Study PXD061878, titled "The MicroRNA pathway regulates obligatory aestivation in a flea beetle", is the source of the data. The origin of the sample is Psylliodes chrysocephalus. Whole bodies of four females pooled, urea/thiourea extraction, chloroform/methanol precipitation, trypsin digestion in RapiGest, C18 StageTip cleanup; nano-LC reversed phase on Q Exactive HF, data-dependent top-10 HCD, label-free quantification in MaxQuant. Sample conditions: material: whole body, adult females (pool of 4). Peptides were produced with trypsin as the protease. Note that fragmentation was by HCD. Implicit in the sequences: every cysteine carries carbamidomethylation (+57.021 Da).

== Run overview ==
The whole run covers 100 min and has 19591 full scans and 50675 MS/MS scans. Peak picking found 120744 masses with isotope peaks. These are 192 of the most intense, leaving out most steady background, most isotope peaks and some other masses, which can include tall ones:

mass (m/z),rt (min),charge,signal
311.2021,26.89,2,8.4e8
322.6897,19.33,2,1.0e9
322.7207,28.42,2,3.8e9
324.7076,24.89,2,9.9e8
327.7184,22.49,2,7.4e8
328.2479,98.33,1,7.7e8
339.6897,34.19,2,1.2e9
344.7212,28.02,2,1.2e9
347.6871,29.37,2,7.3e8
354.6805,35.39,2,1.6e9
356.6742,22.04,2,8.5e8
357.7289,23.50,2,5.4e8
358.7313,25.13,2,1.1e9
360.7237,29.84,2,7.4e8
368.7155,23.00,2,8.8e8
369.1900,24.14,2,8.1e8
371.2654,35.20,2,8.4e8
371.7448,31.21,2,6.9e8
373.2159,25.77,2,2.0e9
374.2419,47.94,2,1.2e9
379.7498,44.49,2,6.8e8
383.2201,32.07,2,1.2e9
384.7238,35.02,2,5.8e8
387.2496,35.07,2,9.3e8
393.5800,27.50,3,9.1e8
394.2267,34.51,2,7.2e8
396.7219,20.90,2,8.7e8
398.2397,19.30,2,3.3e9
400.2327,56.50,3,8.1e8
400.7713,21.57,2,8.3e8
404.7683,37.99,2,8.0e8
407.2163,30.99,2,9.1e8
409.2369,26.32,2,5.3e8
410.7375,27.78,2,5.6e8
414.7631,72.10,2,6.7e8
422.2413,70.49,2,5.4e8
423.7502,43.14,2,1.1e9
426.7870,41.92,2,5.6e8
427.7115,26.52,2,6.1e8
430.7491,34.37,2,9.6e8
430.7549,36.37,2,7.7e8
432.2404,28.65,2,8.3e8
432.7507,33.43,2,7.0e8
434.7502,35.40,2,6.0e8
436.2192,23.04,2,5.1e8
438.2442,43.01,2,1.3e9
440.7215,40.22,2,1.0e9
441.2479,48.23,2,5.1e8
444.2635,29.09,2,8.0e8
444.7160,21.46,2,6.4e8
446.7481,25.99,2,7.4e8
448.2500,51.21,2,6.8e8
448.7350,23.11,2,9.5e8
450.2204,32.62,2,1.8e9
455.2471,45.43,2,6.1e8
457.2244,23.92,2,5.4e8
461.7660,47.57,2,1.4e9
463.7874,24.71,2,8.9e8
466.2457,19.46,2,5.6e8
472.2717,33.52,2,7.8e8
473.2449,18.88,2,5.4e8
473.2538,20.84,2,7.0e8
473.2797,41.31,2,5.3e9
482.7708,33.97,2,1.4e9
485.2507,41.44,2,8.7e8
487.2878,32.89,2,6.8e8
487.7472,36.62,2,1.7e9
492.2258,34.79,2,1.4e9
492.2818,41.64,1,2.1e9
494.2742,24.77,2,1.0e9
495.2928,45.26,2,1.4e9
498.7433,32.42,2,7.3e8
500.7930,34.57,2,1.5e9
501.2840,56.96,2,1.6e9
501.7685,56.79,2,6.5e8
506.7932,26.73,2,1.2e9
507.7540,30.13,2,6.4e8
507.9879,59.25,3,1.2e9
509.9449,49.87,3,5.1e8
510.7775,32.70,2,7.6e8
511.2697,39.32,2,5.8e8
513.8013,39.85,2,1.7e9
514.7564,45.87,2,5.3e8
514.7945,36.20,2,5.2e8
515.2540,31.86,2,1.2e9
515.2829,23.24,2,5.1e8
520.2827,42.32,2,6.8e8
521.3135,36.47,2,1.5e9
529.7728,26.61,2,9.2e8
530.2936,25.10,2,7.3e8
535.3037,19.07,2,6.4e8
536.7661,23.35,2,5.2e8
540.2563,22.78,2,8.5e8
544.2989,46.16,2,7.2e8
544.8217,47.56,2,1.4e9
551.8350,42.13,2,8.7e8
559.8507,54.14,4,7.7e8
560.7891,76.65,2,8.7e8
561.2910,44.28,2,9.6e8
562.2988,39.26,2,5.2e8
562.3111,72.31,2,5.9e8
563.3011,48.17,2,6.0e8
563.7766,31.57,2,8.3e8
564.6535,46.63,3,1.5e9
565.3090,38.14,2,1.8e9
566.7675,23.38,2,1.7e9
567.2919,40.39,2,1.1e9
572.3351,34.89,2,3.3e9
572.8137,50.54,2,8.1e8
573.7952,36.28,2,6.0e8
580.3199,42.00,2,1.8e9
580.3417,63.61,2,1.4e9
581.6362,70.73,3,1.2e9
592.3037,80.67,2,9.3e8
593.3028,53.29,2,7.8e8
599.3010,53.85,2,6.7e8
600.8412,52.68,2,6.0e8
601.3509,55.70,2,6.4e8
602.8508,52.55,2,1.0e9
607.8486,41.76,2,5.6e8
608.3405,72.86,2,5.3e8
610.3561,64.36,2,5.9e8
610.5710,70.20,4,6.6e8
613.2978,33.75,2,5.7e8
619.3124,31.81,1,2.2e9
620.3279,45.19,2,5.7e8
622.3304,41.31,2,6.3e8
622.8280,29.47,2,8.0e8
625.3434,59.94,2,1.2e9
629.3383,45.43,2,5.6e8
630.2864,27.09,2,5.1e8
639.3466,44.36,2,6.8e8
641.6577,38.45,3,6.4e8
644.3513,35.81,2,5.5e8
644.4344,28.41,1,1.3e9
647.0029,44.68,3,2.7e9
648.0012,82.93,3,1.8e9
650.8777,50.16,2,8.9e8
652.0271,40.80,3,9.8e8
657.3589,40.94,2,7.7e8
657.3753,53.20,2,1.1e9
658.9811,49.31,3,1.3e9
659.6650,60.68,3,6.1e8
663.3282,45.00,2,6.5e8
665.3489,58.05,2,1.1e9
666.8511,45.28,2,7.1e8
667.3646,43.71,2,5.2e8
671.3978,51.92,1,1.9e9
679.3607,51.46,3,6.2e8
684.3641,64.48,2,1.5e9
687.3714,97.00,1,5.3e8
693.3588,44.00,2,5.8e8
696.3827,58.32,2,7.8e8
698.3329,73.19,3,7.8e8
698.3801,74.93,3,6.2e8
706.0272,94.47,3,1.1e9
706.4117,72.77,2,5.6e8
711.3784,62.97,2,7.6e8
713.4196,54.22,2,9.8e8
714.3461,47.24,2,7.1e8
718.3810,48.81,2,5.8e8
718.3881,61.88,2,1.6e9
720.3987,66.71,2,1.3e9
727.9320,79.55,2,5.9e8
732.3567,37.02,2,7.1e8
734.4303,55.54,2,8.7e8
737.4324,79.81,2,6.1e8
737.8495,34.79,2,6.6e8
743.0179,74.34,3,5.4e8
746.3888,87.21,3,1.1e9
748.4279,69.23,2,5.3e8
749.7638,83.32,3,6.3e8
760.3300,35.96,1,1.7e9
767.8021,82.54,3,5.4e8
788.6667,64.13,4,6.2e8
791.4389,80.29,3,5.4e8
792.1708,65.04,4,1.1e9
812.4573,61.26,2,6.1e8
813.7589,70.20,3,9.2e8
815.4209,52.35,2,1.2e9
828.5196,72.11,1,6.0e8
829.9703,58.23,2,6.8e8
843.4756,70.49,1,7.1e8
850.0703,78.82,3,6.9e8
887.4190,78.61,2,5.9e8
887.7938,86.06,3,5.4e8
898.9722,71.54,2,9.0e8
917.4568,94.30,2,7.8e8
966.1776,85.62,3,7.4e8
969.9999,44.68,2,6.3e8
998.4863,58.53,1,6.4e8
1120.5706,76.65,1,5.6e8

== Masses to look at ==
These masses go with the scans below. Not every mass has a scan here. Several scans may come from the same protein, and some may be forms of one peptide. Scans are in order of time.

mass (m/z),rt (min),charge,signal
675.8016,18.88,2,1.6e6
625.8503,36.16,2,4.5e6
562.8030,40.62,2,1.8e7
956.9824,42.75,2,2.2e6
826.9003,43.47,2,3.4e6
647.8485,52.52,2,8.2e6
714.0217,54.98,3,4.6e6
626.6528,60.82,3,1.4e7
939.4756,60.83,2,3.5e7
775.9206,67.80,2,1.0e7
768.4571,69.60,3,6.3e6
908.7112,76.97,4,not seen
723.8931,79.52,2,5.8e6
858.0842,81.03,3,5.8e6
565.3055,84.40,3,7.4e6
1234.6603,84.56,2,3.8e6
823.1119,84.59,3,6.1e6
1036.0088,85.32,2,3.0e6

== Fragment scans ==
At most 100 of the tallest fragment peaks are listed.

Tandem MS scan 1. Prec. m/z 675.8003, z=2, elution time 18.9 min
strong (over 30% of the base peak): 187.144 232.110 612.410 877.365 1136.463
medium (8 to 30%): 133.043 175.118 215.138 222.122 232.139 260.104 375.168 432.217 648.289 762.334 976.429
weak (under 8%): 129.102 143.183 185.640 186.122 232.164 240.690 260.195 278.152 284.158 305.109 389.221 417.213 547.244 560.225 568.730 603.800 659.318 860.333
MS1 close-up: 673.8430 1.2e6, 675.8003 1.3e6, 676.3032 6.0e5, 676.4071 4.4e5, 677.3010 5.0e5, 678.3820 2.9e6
Peptide candidates:
1. TICVDNTDAEGR (prob. 0.99)
Source protein: Cytosol aminopeptidase (PSYICH_LOCUS6990, A0A9P0CPN5)
Matched peaks: 133.043 (immonium C(cam)), 175.118 (y1), 187.144 (a2), 215.138 (b2), 232.110 (internal CV-CO), 232.139 (y2), 260.104 (internal CV), 375.168 (b3), 432.217 (y4), 547.244 (y5), 560.225 (y10-NH3 2+), 568.730 (y10 2+), 648.289 (y6), 762.334 (y7), 860.333 (y8-NH3), 877.365 (y8), 976.429 (y9), 1136.463 (y10)

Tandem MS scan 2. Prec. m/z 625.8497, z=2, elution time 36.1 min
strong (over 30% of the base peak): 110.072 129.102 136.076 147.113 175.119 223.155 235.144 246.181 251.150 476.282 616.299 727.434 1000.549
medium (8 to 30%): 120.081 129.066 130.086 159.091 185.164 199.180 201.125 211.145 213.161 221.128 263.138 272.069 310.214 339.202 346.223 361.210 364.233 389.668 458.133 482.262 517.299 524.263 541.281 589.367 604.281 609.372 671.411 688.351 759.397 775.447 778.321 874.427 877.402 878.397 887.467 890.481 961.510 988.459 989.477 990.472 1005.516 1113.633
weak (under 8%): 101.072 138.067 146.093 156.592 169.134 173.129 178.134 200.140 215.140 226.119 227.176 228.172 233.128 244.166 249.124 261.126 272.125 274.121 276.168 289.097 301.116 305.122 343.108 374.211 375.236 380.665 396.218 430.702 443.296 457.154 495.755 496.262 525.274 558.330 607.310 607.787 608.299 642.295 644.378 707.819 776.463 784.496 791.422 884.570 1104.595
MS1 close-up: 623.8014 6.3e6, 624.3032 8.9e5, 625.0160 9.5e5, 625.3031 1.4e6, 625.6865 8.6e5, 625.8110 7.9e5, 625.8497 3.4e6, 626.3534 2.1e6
Peptide candidates:
1. HLLCPLGVDVK (prob. 0.99)
Source protein: Cytosol aminopeptidase (PSYICH_LOCUS6990, A0A9P0CPN5)
Matched peaks: 110.072 (immonium H), 129.102 (y1-H2O), 130.086 (y1-NH3), 147.113 (y1), 223.155 (a2), 228.172 (y2-H2O), 246.181 (y2), 251.150 (b2), 272.125 (internal GVD), 346.223 (b3-H2O), 361.210 (y3), 364.233 (b3), 396.218 (b7 2+), 482.262 (internal PLGVD), 517.299 (y5), 524.263 (b4), 727.434 (y7), 791.422 (b7), 887.467 (y8), 890.481 (b8), 1000.549 (y9), 1005.516 (b9), 1104.595 (b10), 1113.633 (y10)

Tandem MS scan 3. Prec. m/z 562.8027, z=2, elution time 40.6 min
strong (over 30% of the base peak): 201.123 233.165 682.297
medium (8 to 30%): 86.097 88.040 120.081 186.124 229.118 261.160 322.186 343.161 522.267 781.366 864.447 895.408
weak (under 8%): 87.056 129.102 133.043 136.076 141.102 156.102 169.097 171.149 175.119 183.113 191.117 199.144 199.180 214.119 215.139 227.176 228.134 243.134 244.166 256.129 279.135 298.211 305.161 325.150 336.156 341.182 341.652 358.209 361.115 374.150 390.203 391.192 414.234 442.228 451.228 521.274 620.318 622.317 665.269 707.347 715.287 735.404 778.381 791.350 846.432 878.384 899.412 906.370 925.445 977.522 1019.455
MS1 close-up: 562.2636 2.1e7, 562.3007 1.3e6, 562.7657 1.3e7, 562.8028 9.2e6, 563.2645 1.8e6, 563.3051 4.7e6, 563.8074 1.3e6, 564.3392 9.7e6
Peptide candidates:
1. FLEITYNPK (prob. 0.99)
Source protein: Cytosol aminopeptidase (PSYICH_LOCUS6990, A0A9P0CPN5)
Matched peaks: 86.097 (immonium L/I), 87.056 (immonium N), 120.081 (immonium F), 129.102 (y1-H2O), 136.076 (immonium Y), 233.165 (a2), 244.166 (y2), 261.160 (b2), 341.182 (y3-NH3), 358.209 (y3), 390.203 (b3), 521.274 (y4), 622.317 (y5), 735.404 (y6), 846.432 (y7-H2O), 864.447 (y7), 977.522 (y8)
Likely also present: DINVCAEFR, charge 2, m/z 562.26; its peaks: 175.119 (y1), 229.118 (b2), 322.186 (y2), 343.161 (b3), 442.228 (b4), 451.228 (y3), 522.267 (y4), 682.297 (y5), 781.366 (y6), 895.408 (y7)

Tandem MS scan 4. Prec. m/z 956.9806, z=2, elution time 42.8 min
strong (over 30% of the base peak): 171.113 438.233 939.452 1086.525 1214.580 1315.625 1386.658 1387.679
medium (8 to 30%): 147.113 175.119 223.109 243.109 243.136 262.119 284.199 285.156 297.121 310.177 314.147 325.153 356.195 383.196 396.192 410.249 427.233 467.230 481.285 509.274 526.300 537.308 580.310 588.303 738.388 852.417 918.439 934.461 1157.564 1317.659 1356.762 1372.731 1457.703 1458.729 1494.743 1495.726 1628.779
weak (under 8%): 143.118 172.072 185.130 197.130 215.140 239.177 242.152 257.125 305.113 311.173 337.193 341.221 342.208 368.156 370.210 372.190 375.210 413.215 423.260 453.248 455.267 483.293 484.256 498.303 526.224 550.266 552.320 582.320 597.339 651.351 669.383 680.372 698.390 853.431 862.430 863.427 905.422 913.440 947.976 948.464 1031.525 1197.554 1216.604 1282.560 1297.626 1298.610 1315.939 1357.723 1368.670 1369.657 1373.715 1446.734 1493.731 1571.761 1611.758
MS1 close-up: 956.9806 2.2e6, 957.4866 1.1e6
Peptide candidates:
1. VALGNAATGAFSNSNNLYK at M+1 (prob. 0.99)
Source protein: Cytosol aminopeptidase (PSYICH_LOCUS6990, A0A9P0CPN5)
Matched peaks: 143.118 (a2), 147.113 (y1), 171.113 (b2), 172.072 (internal GN), 185.130 (internal AL), 242.152 (internal ALG), 243.109 (internal GNA), 257.125 (internal NAA), 284.199 (b3), 285.156 (internal LGN), 310.177 (y2), 314.147 (internal GNAA), 341.221 (b4), 356.195 (internal ALGN), 423.260 (y3), 438.233 (b5-NH3), 455.267 (b5), 498.303 (a6), 509.274 (b6-NH3), 526.300 (b6), 537.308 (y4), 580.310 (b7-NH3), 597.339 (b7), 651.351 (y5), 680.372 (b8-H2O), 698.390 (b8), 738.388 (y6), 852.417 (y7), 862.430 (y17-H2O 2+), 939.452 (y8), 947.976 (precursor-NH3 2+), 1086.525 (y9), 1157.564 (y10), 1197.554 (y11-NH3), 1214.580 (y11), 1297.626 (y12-H2O), 1298.610 (y12-NH3), 1315.625 (y12), 1368.670 (y13-H2O), 1369.657 (y13-NH3), 1386.658 (y13), 1457.703 (y14), 1571.761 (y15), 1611.758 (y16-NH3), 1628.779 (y16)

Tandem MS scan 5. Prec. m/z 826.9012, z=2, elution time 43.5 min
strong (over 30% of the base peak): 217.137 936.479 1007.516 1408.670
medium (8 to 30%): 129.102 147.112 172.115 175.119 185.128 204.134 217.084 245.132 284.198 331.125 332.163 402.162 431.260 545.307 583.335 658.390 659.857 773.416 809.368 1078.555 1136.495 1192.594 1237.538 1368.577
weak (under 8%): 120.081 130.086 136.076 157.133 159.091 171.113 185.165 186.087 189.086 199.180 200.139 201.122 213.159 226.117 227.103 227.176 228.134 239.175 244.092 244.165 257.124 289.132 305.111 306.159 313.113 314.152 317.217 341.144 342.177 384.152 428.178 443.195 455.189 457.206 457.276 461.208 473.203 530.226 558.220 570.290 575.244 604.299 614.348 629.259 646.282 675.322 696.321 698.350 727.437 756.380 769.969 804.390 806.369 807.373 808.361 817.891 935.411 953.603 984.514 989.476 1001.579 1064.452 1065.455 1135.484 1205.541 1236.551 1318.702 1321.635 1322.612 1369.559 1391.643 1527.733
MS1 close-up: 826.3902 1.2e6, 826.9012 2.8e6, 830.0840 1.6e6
Peptide candidates:
1. MISENAAYDLNNIGK (prob. 0.99)
Source protein: Cytosol aminopeptidase (PSYICH_LOCUS6990, A0A9P0CPN5)
Matched peaks: 129.102 (y1-H2O), 130.086 (y1-NH3), 136.076 (immonium Y), 147.112 (y1), 171.113 (internal IG), 186.087 (internal NA), 189.086 (internal SE-CO), 200.139 (internal LN-CO), 201.122 (internal IS), 204.134 (y2), 217.084 (internal SE), 217.137 (a2), 228.134 (internal LN), 244.092 (internal EN), 245.132 (b2), 257.124 (internal NAA), 313.113 (internal SEN-H2O), 314.152 (b3-H2O), 317.217 (y3), 331.125 (internal SEN), 332.163 (b3), 342.177 (internal LNN), 402.162 (internal SENA), 431.260 (y4), 443.195 (b4-H2O), 457.206 (internal DLNN), 461.208 (b4), 545.307 (y5), 558.220 (b5-NH3), 575.244 (b5), 629.259 (b6-NH3), 646.282 (b6), 658.390 (y6), 696.321 (y13-NH3 2+), 756.380 (y7-NH3), 773.416 (y7), 817.891 (precursor-H2O 2+), 936.479 (y8), 1007.516 (y9), 1078.555 (y10), 1192.594 (y11), 1321.635 (y12), 1391.643 (y13-NH3), 1408.670 (y13)

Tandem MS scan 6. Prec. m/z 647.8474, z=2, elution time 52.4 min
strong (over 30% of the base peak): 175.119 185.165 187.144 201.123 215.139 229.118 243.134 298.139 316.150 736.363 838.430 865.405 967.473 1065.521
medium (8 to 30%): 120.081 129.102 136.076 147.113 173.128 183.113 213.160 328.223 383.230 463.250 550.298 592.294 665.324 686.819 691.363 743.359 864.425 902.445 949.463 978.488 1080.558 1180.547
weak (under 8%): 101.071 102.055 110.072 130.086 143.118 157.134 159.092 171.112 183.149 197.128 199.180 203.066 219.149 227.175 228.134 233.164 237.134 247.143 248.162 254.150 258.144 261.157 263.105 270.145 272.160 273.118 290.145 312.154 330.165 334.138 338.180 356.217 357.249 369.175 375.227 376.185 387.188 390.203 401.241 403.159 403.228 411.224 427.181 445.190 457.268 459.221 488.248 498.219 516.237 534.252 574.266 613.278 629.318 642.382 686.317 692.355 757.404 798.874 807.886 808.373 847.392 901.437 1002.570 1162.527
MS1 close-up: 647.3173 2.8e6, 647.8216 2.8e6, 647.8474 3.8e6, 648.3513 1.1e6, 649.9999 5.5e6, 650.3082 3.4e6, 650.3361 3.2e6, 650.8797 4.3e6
Peptide candidates:
1. TLIEFVESQTK (prob. 0.99)
Source protein: Cytosol aminopeptidase (PSYICH_LOCUS6990, A0A9P0CPN5)
Matched peaks: 101.071 (immonium Q), 102.055 (immonium E), 120.081 (immonium F), 129.102 (y1-H2O), 130.086 (y1-NH3), 147.113 (y1), 187.144 (a2), 197.128 (b2-H2O), 215.139 (b2), 248.162 (y2), 298.139 (internal VES-H2O), 316.150 (internal VES), 328.223 (b3), 356.217 (internal LIE), 376.185 (internal EFV), 390.203 (internal IEF), 457.268 (b4), 463.250 (y4), 592.294 (y5), 691.363 (y6), 838.430 (y7), 949.463 (y8-H2O), 967.473 (y8), 1080.558 (y9)

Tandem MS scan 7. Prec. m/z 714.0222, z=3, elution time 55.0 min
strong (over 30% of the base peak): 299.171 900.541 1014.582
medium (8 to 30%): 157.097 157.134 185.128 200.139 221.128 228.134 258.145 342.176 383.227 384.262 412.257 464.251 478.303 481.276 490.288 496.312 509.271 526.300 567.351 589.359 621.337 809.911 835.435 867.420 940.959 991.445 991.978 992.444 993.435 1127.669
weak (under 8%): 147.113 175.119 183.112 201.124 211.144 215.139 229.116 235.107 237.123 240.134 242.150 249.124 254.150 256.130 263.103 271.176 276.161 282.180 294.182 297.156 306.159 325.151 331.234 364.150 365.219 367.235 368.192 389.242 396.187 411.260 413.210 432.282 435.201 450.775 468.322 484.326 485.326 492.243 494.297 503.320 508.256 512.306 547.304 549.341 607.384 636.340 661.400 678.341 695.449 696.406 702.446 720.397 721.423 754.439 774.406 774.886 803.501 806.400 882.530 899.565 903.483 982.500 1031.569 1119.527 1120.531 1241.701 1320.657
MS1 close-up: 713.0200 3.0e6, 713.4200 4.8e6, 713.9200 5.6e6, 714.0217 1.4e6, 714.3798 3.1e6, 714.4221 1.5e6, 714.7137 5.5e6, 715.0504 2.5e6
Peptide candidates:
1. GVTFDAGGISIKPAAAMDEMR at M+3 (prob. 0.65)
Source protein: Cytosol aminopeptidase (PSYICH_LOCUS6990, A0A9P0CPN5), if the peptide is right
Matched peaks: 157.097 (b2), 175.119 (y1), 240.134 (b3-H2O), 258.145 (b3), 306.159 (y2), 435.201 (y3), 1119.527 (y10), 1120.531 (y10 13C)

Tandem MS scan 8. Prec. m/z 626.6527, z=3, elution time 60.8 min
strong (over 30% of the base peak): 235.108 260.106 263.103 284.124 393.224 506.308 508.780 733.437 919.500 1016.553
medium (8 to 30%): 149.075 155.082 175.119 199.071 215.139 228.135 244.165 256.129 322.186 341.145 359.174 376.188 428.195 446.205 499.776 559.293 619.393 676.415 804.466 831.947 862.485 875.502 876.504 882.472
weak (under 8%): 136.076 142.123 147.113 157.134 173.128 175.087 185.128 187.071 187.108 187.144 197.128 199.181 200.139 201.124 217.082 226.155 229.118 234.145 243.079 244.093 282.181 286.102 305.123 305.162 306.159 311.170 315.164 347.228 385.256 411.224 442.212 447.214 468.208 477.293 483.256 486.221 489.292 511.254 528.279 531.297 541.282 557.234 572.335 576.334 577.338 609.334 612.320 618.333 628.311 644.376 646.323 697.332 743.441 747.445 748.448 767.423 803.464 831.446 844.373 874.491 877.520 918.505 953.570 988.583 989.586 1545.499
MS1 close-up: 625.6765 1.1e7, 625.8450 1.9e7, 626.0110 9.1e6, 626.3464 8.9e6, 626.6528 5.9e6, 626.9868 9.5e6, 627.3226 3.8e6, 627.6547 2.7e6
Peptide candidates:
1. MQVSLSSEPGEGGIIAFR (prob. 0.99)
Source protein: Translocon-associated protein subunit beta (PSYICH_LOCUS4429, A0A9P0G7V7)
Matched peaks: 155.082 (internal PG), 157.134 (internal IA-CO), 173.128 (internal SL-CO), 175.119 (y1), 185.128 (internal IA), 187.071 (internal GE), 187.108 (internal VS), 199.071 (internal SE-H2O), 200.139 (internal QV-CO), 201.124 (internal SL), 217.082 (internal SE), 228.135 (internal QV), 243.079 (b2-NH3), 244.093 (internal GEG), 260.106 (b2), 284.124 (internal EPG), 305.162 (y2-NH3), 315.164 (internal QVS), 322.186 (y2), 341.145 (internal PGEG), 359.174 (b3), 393.224 (y3), 428.195 (b4-H2O), 446.205 (b4), 499.776 (y10-H2O 2+), 506.308 (y4), 508.780 (y10 2+), 511.254 (internal PGEGGI), 531.297 (a5), 541.282 (b5-H2O), 559.293 (b5), 619.393 (y5), 628.311 (b6-H2O), 646.323 (b6), 676.415 (y6), 733.437 (y7), 862.485 (y8), 919.500 (y9), 1016.553 (y10)
Likely also present: DFLAGGISAAISK, charge 2, m/z 625.34; its peaks: 147.113 (y1), 234.145 (y2), 263.103 (b2), 347.228 (y3), 376.188 (b3), 576.334 (y6), 803.464 (y9)

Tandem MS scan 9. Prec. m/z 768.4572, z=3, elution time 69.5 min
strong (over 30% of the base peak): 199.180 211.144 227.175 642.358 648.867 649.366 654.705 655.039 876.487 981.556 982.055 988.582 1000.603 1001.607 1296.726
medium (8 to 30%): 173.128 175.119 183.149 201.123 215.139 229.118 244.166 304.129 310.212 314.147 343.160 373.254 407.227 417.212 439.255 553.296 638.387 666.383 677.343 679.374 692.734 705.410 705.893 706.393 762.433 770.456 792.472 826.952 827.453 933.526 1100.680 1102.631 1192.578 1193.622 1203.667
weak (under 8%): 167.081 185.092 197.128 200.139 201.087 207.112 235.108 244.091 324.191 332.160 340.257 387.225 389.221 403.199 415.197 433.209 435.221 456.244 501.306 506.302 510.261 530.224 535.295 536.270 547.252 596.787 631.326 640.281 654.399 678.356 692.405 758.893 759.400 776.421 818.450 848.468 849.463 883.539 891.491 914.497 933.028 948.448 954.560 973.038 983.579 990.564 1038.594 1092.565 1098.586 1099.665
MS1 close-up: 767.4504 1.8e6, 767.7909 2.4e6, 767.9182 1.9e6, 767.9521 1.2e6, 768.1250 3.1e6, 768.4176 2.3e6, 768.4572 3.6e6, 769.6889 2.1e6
Peptide candidates:
1. ILIPLVENLPSGTAIKPGDVVR at M+2 (prob. 0.99)
Source protein: Cytosol aminopeptidase (PSYICH_LOCUS6990, A0A9P0CPN5)
Matched peaks: 175.119 (y1), 199.180 (a2), 227.175 (b2), 310.212 (internal PLV), 340.257 (b3), 343.160 (internal VEN), 373.254 (y3), 439.255 (internal PLVE), 456.244 (internal LVEN), 553.296 (internal PLVEN), 642.358 (y6), 648.867 (y13 2+), 649.366 (y13 2+ 13C), 654.705 (y19 3+), 655.039 (y19 3+ 13C), 666.383 (internal PLVENL), 692.405 (y20 3+), 692.734 (y20 3+ 13C), 705.410 (y14 2+), 762.433 (y15 2+), 770.456 (y7), 826.952 (y16 2+), 827.453 (y16 2+ 13C), 876.487 (y17 2+), 883.539 (y8), 933.028 (y18 2+), 933.526 (y18 2+ 13C), 973.038 (y19-NH3 2+), 981.556 (y19 2+), 982.055 (y19 2+ 13C), 1038.594 (y10-NH3), 1296.726 (y13)

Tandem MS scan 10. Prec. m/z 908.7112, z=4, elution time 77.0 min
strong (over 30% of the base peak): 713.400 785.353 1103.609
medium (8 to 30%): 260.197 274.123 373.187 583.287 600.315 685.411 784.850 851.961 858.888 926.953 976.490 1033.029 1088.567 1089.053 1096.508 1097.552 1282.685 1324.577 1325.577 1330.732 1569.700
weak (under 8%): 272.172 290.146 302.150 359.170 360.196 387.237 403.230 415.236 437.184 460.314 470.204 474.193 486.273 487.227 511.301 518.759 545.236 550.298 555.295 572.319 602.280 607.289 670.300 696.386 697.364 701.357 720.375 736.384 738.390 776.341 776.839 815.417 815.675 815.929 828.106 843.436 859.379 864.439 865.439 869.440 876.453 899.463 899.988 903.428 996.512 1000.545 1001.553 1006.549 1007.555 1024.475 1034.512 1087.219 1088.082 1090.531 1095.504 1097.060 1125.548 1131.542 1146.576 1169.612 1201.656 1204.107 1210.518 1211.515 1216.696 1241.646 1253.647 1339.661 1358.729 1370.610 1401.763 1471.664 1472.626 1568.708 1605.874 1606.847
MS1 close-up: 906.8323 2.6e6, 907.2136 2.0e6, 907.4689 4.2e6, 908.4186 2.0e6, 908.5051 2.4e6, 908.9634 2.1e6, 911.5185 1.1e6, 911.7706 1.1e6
Peptide candidates:
1. YTLFNVGTSAAVDVQLVDNGFHPEAFEVVGGHLK at M+1 (prob. 0.90)
Source protein: Translocon-associated protein subunit beta (PSYICH_LOCUS4429, A0A9P0G7V7)
Matched peaks: 260.197 (y2), 360.196 (b3-H2O), 511.301 (y5), 720.375 (b6-H2O), 738.390 (b6), 869.440 (y16 2+), 926.953 (y17 2+), 976.490 (y18 2+), 1033.029 (y19 2+), 1097.060 (y20 2+), 1097.552 (y20 2+ 13C), 1125.548 (b11), 1204.107 (y22 2+), 1253.647 (y23 2+), 1282.685 (y12), 1339.661 (b13)

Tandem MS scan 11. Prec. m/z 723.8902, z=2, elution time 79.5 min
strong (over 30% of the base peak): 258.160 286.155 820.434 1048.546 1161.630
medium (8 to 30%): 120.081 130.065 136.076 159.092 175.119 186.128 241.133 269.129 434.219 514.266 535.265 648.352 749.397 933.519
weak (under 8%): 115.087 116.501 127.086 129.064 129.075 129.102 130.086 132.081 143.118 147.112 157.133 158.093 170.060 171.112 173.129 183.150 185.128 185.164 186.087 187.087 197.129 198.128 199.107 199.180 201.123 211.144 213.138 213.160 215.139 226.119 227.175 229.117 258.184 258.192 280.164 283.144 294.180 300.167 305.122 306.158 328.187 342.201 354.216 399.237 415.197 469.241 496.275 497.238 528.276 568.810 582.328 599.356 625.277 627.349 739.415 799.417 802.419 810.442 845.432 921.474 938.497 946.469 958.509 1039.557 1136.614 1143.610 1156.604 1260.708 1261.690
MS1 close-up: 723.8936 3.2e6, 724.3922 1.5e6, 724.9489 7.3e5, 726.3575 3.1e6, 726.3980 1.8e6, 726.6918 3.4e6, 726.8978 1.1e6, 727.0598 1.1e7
Peptide candidates:
1. WVLDIATLTGAMR (prob. 0.99)
Source protein: Cytosol aminopeptidase (PSYICH_LOCUS6990, A0A9P0CPN5)
Matched peaks: 129.064 (internal GA), 157.133 (internal IA-CO), 158.093 (y1-NH3), 159.092 (immonium W), 175.119 (y1), 185.128 (internal IA), 185.164 (internal VL-CO), 197.129 (internal TL-H2O), 201.123 (internal LD-CO), 213.160 (internal VL), 215.139 (internal TL), 229.117 (internal LD), 258.160 (a2), 286.155 (b2), 306.158 (y2), 328.187 (internal VLD), 342.201 (internal LDI), 399.237 (b3), 434.219 (y4), 514.266 (b4), 535.265 (y5), 599.356 (a5), 627.349 (b5), 648.352 (y6), 749.397 (y7), 802.419 (y8-H2O), 820.434 (y8), 933.519 (y9), 1048.546 (y10), 1143.610 (y11-H2O), 1161.630 (y11), 1260.708 (y12)

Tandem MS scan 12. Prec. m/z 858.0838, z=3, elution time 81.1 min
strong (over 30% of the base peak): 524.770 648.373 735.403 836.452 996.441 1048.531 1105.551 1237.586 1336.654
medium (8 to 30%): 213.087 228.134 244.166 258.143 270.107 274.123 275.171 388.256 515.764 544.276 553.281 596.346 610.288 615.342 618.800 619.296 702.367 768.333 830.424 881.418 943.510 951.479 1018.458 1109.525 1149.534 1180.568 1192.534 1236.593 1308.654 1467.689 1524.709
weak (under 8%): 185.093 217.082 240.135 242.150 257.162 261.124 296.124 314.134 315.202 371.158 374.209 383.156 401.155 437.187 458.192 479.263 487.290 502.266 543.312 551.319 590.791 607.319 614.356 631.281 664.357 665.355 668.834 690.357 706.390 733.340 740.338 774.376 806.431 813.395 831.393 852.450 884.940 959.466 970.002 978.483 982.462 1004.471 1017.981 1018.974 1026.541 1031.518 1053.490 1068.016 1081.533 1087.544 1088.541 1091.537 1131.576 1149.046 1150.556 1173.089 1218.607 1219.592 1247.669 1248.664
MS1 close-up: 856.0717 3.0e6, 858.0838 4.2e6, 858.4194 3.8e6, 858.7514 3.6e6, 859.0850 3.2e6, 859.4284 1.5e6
Peptide candidates:
1. DTDWLHLDIAGVMGPDTSPYLQK (prob. 0.99)
Source protein: Cytosol aminopeptidase (PSYICH_LOCUS6990, A0A9P0CPN5)
Matched peaks: 185.093 (internal SP), 213.087 (internal PD), 217.082 (b2), 228.134 (internal AGV), 242.150 (internal LQ), 257.162 (y2-H2O), 258.143 (y2-NH3), 261.124 (internal PY), 270.107 (internal GPD), 275.171 (y2), 296.124 (internal PDT-H2O), 314.134 (internal PDT), 371.158 (internal GPDT), 374.209 (internal PYL), 388.256 (y3), 479.263 (internal LHLD), 502.266 (internal PYLQ), 515.764 (y9-H2O 2+), 524.770 (y9 2+), 544.276 (y10-H2O 2+), 551.319 (y4), 553.281 (y10 2+), 590.791 (b10 2+), 610.288 (b11-H2O 2+), 618.800 (y11 2+), 619.296 (b11 2+), 648.373 (y5), 668.834 (b12 2+), 735.403 (y6), 740.338 (a6), 768.333 (b6), 836.452 (y7), 881.418 (b7), 951.479 (y8), 996.441 (b8), 1048.531 (y9), 1081.533 (a9), 1087.544 (y10-H2O), 1088.541 (y10-H2O 13C), 1105.551 (y10), 1109.525 (b9), 1149.534 (b21 2+), 1180.568 (b10), 1236.593 (y11), 1237.586 (b11), 1308.654 (a12), 1336.654 (b12), 1467.689 (b13), 1524.709 (b14)

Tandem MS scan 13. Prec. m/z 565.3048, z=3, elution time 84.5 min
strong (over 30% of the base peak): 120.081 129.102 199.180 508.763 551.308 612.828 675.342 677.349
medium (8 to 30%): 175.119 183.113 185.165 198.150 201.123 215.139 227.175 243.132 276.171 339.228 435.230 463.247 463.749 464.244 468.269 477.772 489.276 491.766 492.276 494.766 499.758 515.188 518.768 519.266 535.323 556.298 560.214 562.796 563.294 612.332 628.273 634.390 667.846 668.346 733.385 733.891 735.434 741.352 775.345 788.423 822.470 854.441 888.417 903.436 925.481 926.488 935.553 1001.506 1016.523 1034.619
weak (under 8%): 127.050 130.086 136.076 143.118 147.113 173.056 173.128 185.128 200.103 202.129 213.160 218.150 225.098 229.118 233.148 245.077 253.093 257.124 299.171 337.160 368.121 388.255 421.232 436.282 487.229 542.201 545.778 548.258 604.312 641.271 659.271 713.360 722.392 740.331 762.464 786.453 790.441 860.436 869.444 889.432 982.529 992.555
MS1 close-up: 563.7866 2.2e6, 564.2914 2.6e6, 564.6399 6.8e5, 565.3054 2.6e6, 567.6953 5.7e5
Peptide candidates:
1. GDMGGAAVVLSTVFGLAK at M+1 (prob. 0.99)
Source protein: Cytosol aminopeptidase (PSYICH_LOCUS6990, A0A9P0CPN5)
Matched peaks: 120.081 (immonium F), 129.102 (y1-H2O), 130.086 (y1-NH3), 147.113 (y1), 173.056 (b2), 201.123 (y2-NH3), 202.129 (y2-NH3 13C), 218.150 (y2), 388.255 (y4), 535.323 (y5), 542.201 (b7-H2O), 560.214 (b7), 634.390 (y6), 641.271 (b8-H2O), 659.271 (b8), 735.434 (y7), 740.331 (b9-H2O), 822.470 (y8), 935.553 (y9), 1034.619 (y10)

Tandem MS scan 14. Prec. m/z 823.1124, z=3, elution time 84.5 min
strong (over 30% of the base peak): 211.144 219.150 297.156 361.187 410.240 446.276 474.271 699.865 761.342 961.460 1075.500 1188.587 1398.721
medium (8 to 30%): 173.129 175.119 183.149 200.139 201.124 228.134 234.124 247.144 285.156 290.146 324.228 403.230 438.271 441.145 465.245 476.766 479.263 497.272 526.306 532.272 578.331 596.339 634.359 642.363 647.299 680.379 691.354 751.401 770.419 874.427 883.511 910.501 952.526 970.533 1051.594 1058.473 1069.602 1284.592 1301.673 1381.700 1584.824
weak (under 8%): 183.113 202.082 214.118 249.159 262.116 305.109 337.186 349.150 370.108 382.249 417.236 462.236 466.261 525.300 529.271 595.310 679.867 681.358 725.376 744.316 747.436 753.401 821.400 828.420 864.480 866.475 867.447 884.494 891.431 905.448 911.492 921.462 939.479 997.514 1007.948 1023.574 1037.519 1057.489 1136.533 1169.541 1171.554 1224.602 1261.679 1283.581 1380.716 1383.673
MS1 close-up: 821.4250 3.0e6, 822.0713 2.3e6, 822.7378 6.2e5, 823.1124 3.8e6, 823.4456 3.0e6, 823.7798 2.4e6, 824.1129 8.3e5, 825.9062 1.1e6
Peptide candidates:
1. FVNIPAQISVPLLNSLNDEIDR (prob. 0.99)
Source protein: Protein BCCIP homolog (PSYICH_LOCUS1488, A0A9P0CMD9)
Matched peaks: 173.129 (internal IS-CO), 175.119 (y1), 183.113 (internal IS-H2O), 183.149 (internal IP-CO), 200.139 (internal NI-CO), 201.124 (internal IS), 202.082 (internal NS), 211.144 (internal IP), 214.118 (internal VN), 219.150 (a2), 228.134 (internal NI), 247.144 (b2), 290.146 (y2), 297.156 (internal PAQ), 324.228 (internal PLL), 361.187 (b3), 403.230 (y3), 410.240 (internal IPAQ), 438.271 (internal PLLN), 446.276 (a4), 474.271 (b4), 497.272 (internal PAQIS), 525.300 (internal PLLNS), 532.272 (y4), 596.339 (internal PAQISV), 642.363 (b6), 647.299 (y5), 691.354 (y12-NH3 2+), 699.865 (y12 2+), 744.316 (y6-NH3), 761.342 (y6), 770.419 (b7), 866.475 (b8-NH3), 874.427 (y7), 883.511 (b8), 952.526 (b9-H2O), 961.460 (y8), 970.533 (b9), 1051.594 (b10-H2O), 1057.489 (y9-H2O), 1058.473 (y9-NH3), 1069.602 (b10), 1075.500 (y9), 1171.554 (y10-NH3), 1188.587 (y10), 1301.673 (y11), 1380.716 (y12-H2O), 1381.700 (y12-NH3), 1398.721 (y12), 1584.824 (y14)

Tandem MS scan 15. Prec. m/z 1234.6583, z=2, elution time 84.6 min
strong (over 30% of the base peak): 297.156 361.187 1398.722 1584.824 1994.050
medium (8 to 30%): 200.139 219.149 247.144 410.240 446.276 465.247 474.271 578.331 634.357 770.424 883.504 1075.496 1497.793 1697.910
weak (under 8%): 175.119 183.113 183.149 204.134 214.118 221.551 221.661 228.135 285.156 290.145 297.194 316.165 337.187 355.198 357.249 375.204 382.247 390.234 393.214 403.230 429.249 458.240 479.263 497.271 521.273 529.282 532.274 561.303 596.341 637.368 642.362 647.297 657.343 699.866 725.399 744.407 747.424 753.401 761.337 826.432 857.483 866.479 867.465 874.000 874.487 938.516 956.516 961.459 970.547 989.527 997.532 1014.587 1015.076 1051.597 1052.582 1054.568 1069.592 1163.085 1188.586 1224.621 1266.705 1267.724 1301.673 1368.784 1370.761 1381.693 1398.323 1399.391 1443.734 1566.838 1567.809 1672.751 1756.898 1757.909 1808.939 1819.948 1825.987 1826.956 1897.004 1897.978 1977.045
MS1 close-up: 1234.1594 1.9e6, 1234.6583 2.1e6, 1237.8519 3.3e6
Peptide candidates:
1. FVNIPAQISVPLLNSLNDEIDR at M+1 (prob. 0.99)
Source protein: Protein BCCIP homolog (PSYICH_LOCUS1488, A0A9P0CMD9)
Matched peaks: 175.119 (y1), 200.139 (internal NI-CO), 214.118 (internal VN), 219.149 (a2), 228.135 (internal NI), 247.144 (b2), 290.145 (y2), 297.156 (internal PAQ), 361.187 (b3), 403.230 (y3), 410.240 (internal IPAQ), 446.276 (a4), 474.271 (b4), 497.271 (internal PAQIS), 532.274 (y4), 596.341 (internal PAQISV), 642.362 (b6), 647.297 (y5), 699.866 (y12 2+), 761.337 (y6), 770.424 (b7), 866.479 (b8-NH3), 883.504 (b8), 961.459 (y8), 997.532 (y18 2+), 1051.597 (b10-H2O), 1052.582 (b10-NH3), 1075.496 (y9), 1188.586 (y10), 1301.673 (y11), 1381.693 (y12-NH3), 1398.722 (y12), 1497.793 (y13), 1567.809 (y14-NH3), 1584.824 (y14), 1697.910 (y15), 1808.939 (y16-NH3), 1897.004 (y17), 1977.045 (y18-NH3), 1994.050 (y18)

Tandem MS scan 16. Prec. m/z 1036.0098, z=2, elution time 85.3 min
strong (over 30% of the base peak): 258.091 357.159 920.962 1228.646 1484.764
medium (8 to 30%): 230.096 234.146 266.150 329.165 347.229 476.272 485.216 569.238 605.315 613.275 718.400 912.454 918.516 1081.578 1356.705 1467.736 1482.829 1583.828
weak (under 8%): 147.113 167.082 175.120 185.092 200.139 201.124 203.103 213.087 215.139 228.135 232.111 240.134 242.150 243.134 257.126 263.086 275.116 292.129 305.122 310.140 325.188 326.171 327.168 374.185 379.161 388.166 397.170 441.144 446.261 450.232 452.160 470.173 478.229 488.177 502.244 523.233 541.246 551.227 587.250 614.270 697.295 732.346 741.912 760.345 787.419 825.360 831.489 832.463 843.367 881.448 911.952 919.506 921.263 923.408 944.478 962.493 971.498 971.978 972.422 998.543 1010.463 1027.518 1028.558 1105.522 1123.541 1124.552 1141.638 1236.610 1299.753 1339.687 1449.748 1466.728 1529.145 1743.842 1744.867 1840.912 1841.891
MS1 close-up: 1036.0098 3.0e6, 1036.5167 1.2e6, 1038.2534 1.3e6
Peptide candidates:
1. ETPCVQQFYSLLEELSK (prob. 0.99)
Source protein: Protein BCCIP homolog (PSYICH_LOCUS1488, A0A9P0CMD9)
Matched peaks: 147.113 (y1), 200.139 (internal VQ-CO), 201.124 (internal SL), 203.103 (a2), 213.087 (b2-H2O), 215.139 (internal LE-CO), 228.135 (internal VQ), 230.096 (internal PC-CO), 234.146 (y2), 243.134 (internal LE), 257.126 (internal QQ), 258.091 (internal PC), 310.140 (b3-H2O), 347.229 (y3), 357.159 (internal PCV), 388.166 (internal CVQ), 470.173 (b4-H2O), 476.272 (y4), 485.216 (internal PCVQ), 488.177 (b4), 569.238 (b5-H2O), 587.250 (b5), 605.315 (y5), 613.275 (internal PCVQQ), 697.295 (b6-H2O), 718.400 (y6), 760.345 (internal PCVQQF), 825.360 (b7-H2O), 831.489 (y7), 843.367 (b7), 911.952 (y15-H2O 2+), 912.454 (y15-NH3 2+), 918.516 (y8), 920.962 (y15 2+), 972.422 (b8-H2O), 1081.578 (y9), 1228.646 (y10), 1339.687 (y11-NH3), 1356.705 (y11), 1467.736 (y12-NH3), 1484.764 (y12), 1583.828 (y13), 1840.912 (y15)

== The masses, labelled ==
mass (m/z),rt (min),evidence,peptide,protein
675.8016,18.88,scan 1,TICVDNTDAEGR,Cytosol aminopeptidase (A0A9P0CPN5)
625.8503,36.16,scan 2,HLLCPLGVDVK,Cytosol aminopeptidase (A0A9P0CPN5)
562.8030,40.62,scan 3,FLEITYNPK,Cytosol aminopeptidase (A0A9P0CPN5)
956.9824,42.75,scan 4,VALGNAATGAFSNSNNLYK at M+1,Cytosol aminopeptidase (A0A9P0CPN5)
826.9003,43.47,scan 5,MISENAAYDLNNIGK,Cytosol aminopeptidase (A0A9P0CPN5)
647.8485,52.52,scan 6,TLIEFVESQTK,Cytosol aminopeptidase (A0A9P0CPN5)
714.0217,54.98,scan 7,GVTFDAGGISIKPAAAMDEMR at M+3 (uncertain),"Cytosol aminopeptidase (A0A9P0CPN5), if the peptide is right"
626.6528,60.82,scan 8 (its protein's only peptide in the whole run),MQVSLSSEPGEGGIIAFR,Translocon-associated protein subunit beta (A0A9P0G7V7) (rests on one peptide)
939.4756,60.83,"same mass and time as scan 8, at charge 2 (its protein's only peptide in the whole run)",MQVSLSSEPGEGGIIAFR,Translocon-associated protein subunit beta (A0A9P0G7V7) (rests on one peptide)
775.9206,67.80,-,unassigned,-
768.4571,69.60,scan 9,ILIPLVENLPSGTAIKPGDVVR at M+2,Cytosol aminopeptidase (A0A9P0CPN5)
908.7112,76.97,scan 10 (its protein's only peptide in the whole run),YTLFNVGTSAAVDVQLVDNGFHPEAFEVVGGHLK at M+1,Translocon-associated protein subunit beta (A0A9P0G7V7) (rests on one peptide)
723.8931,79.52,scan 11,WVLDIATLTGAMR,Cytosol aminopeptidase (A0A9P0CPN5)
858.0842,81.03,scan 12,DTDWLHLDIAGVMGPDTSPYLQK,Cytosol aminopeptidase (A0A9P0CPN5)
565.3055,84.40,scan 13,GDMGGAAVVLSTVFGLAK at M+1,Cytosol aminopeptidase (A0A9P0CPN5)
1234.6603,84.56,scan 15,FVNIPAQISVPLLNSLNDEIDR at M+1,Protein BCCIP homolog (A0A9P0CMD9)
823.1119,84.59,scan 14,FVNIPAQISVPLLNSLNDEIDR,Protein BCCIP homolog (A0A9P0CMD9)
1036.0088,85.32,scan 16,ETPCVQQFYSLLEELSK,Protein BCCIP homolog (A0A9P0CMD9)

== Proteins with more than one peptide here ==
- Scans 1, 2, 3, 4, 5, 6, 9, 11, 12 and 13: 10 peptides of Cytosol aminopeptidase (PSYICH_LOCUS6990, A0A9P0CPN5). These scans cover residues 219-229, 257-265, 299-316, 325-346, 352-363, 380-411, 436-450, 471-493 and 502-512 of its 512 residues. Scan 7 may belong here too.
- Scans 8 and 10: 2 peptides of Translocon-associated protein subunit beta (PSYICH_LOCUS4429, A0A9P0G7V7). These scans cover residues 49-82 and 127-144 of its 192 residues.
- Scans 14, 15 and 16: 2 peptides of Protein BCCIP homolog (PSYICH_LOCUS1488, A0A9P0CMD9). These scans cover residues 119-135 and 164-185 of its 281 residues.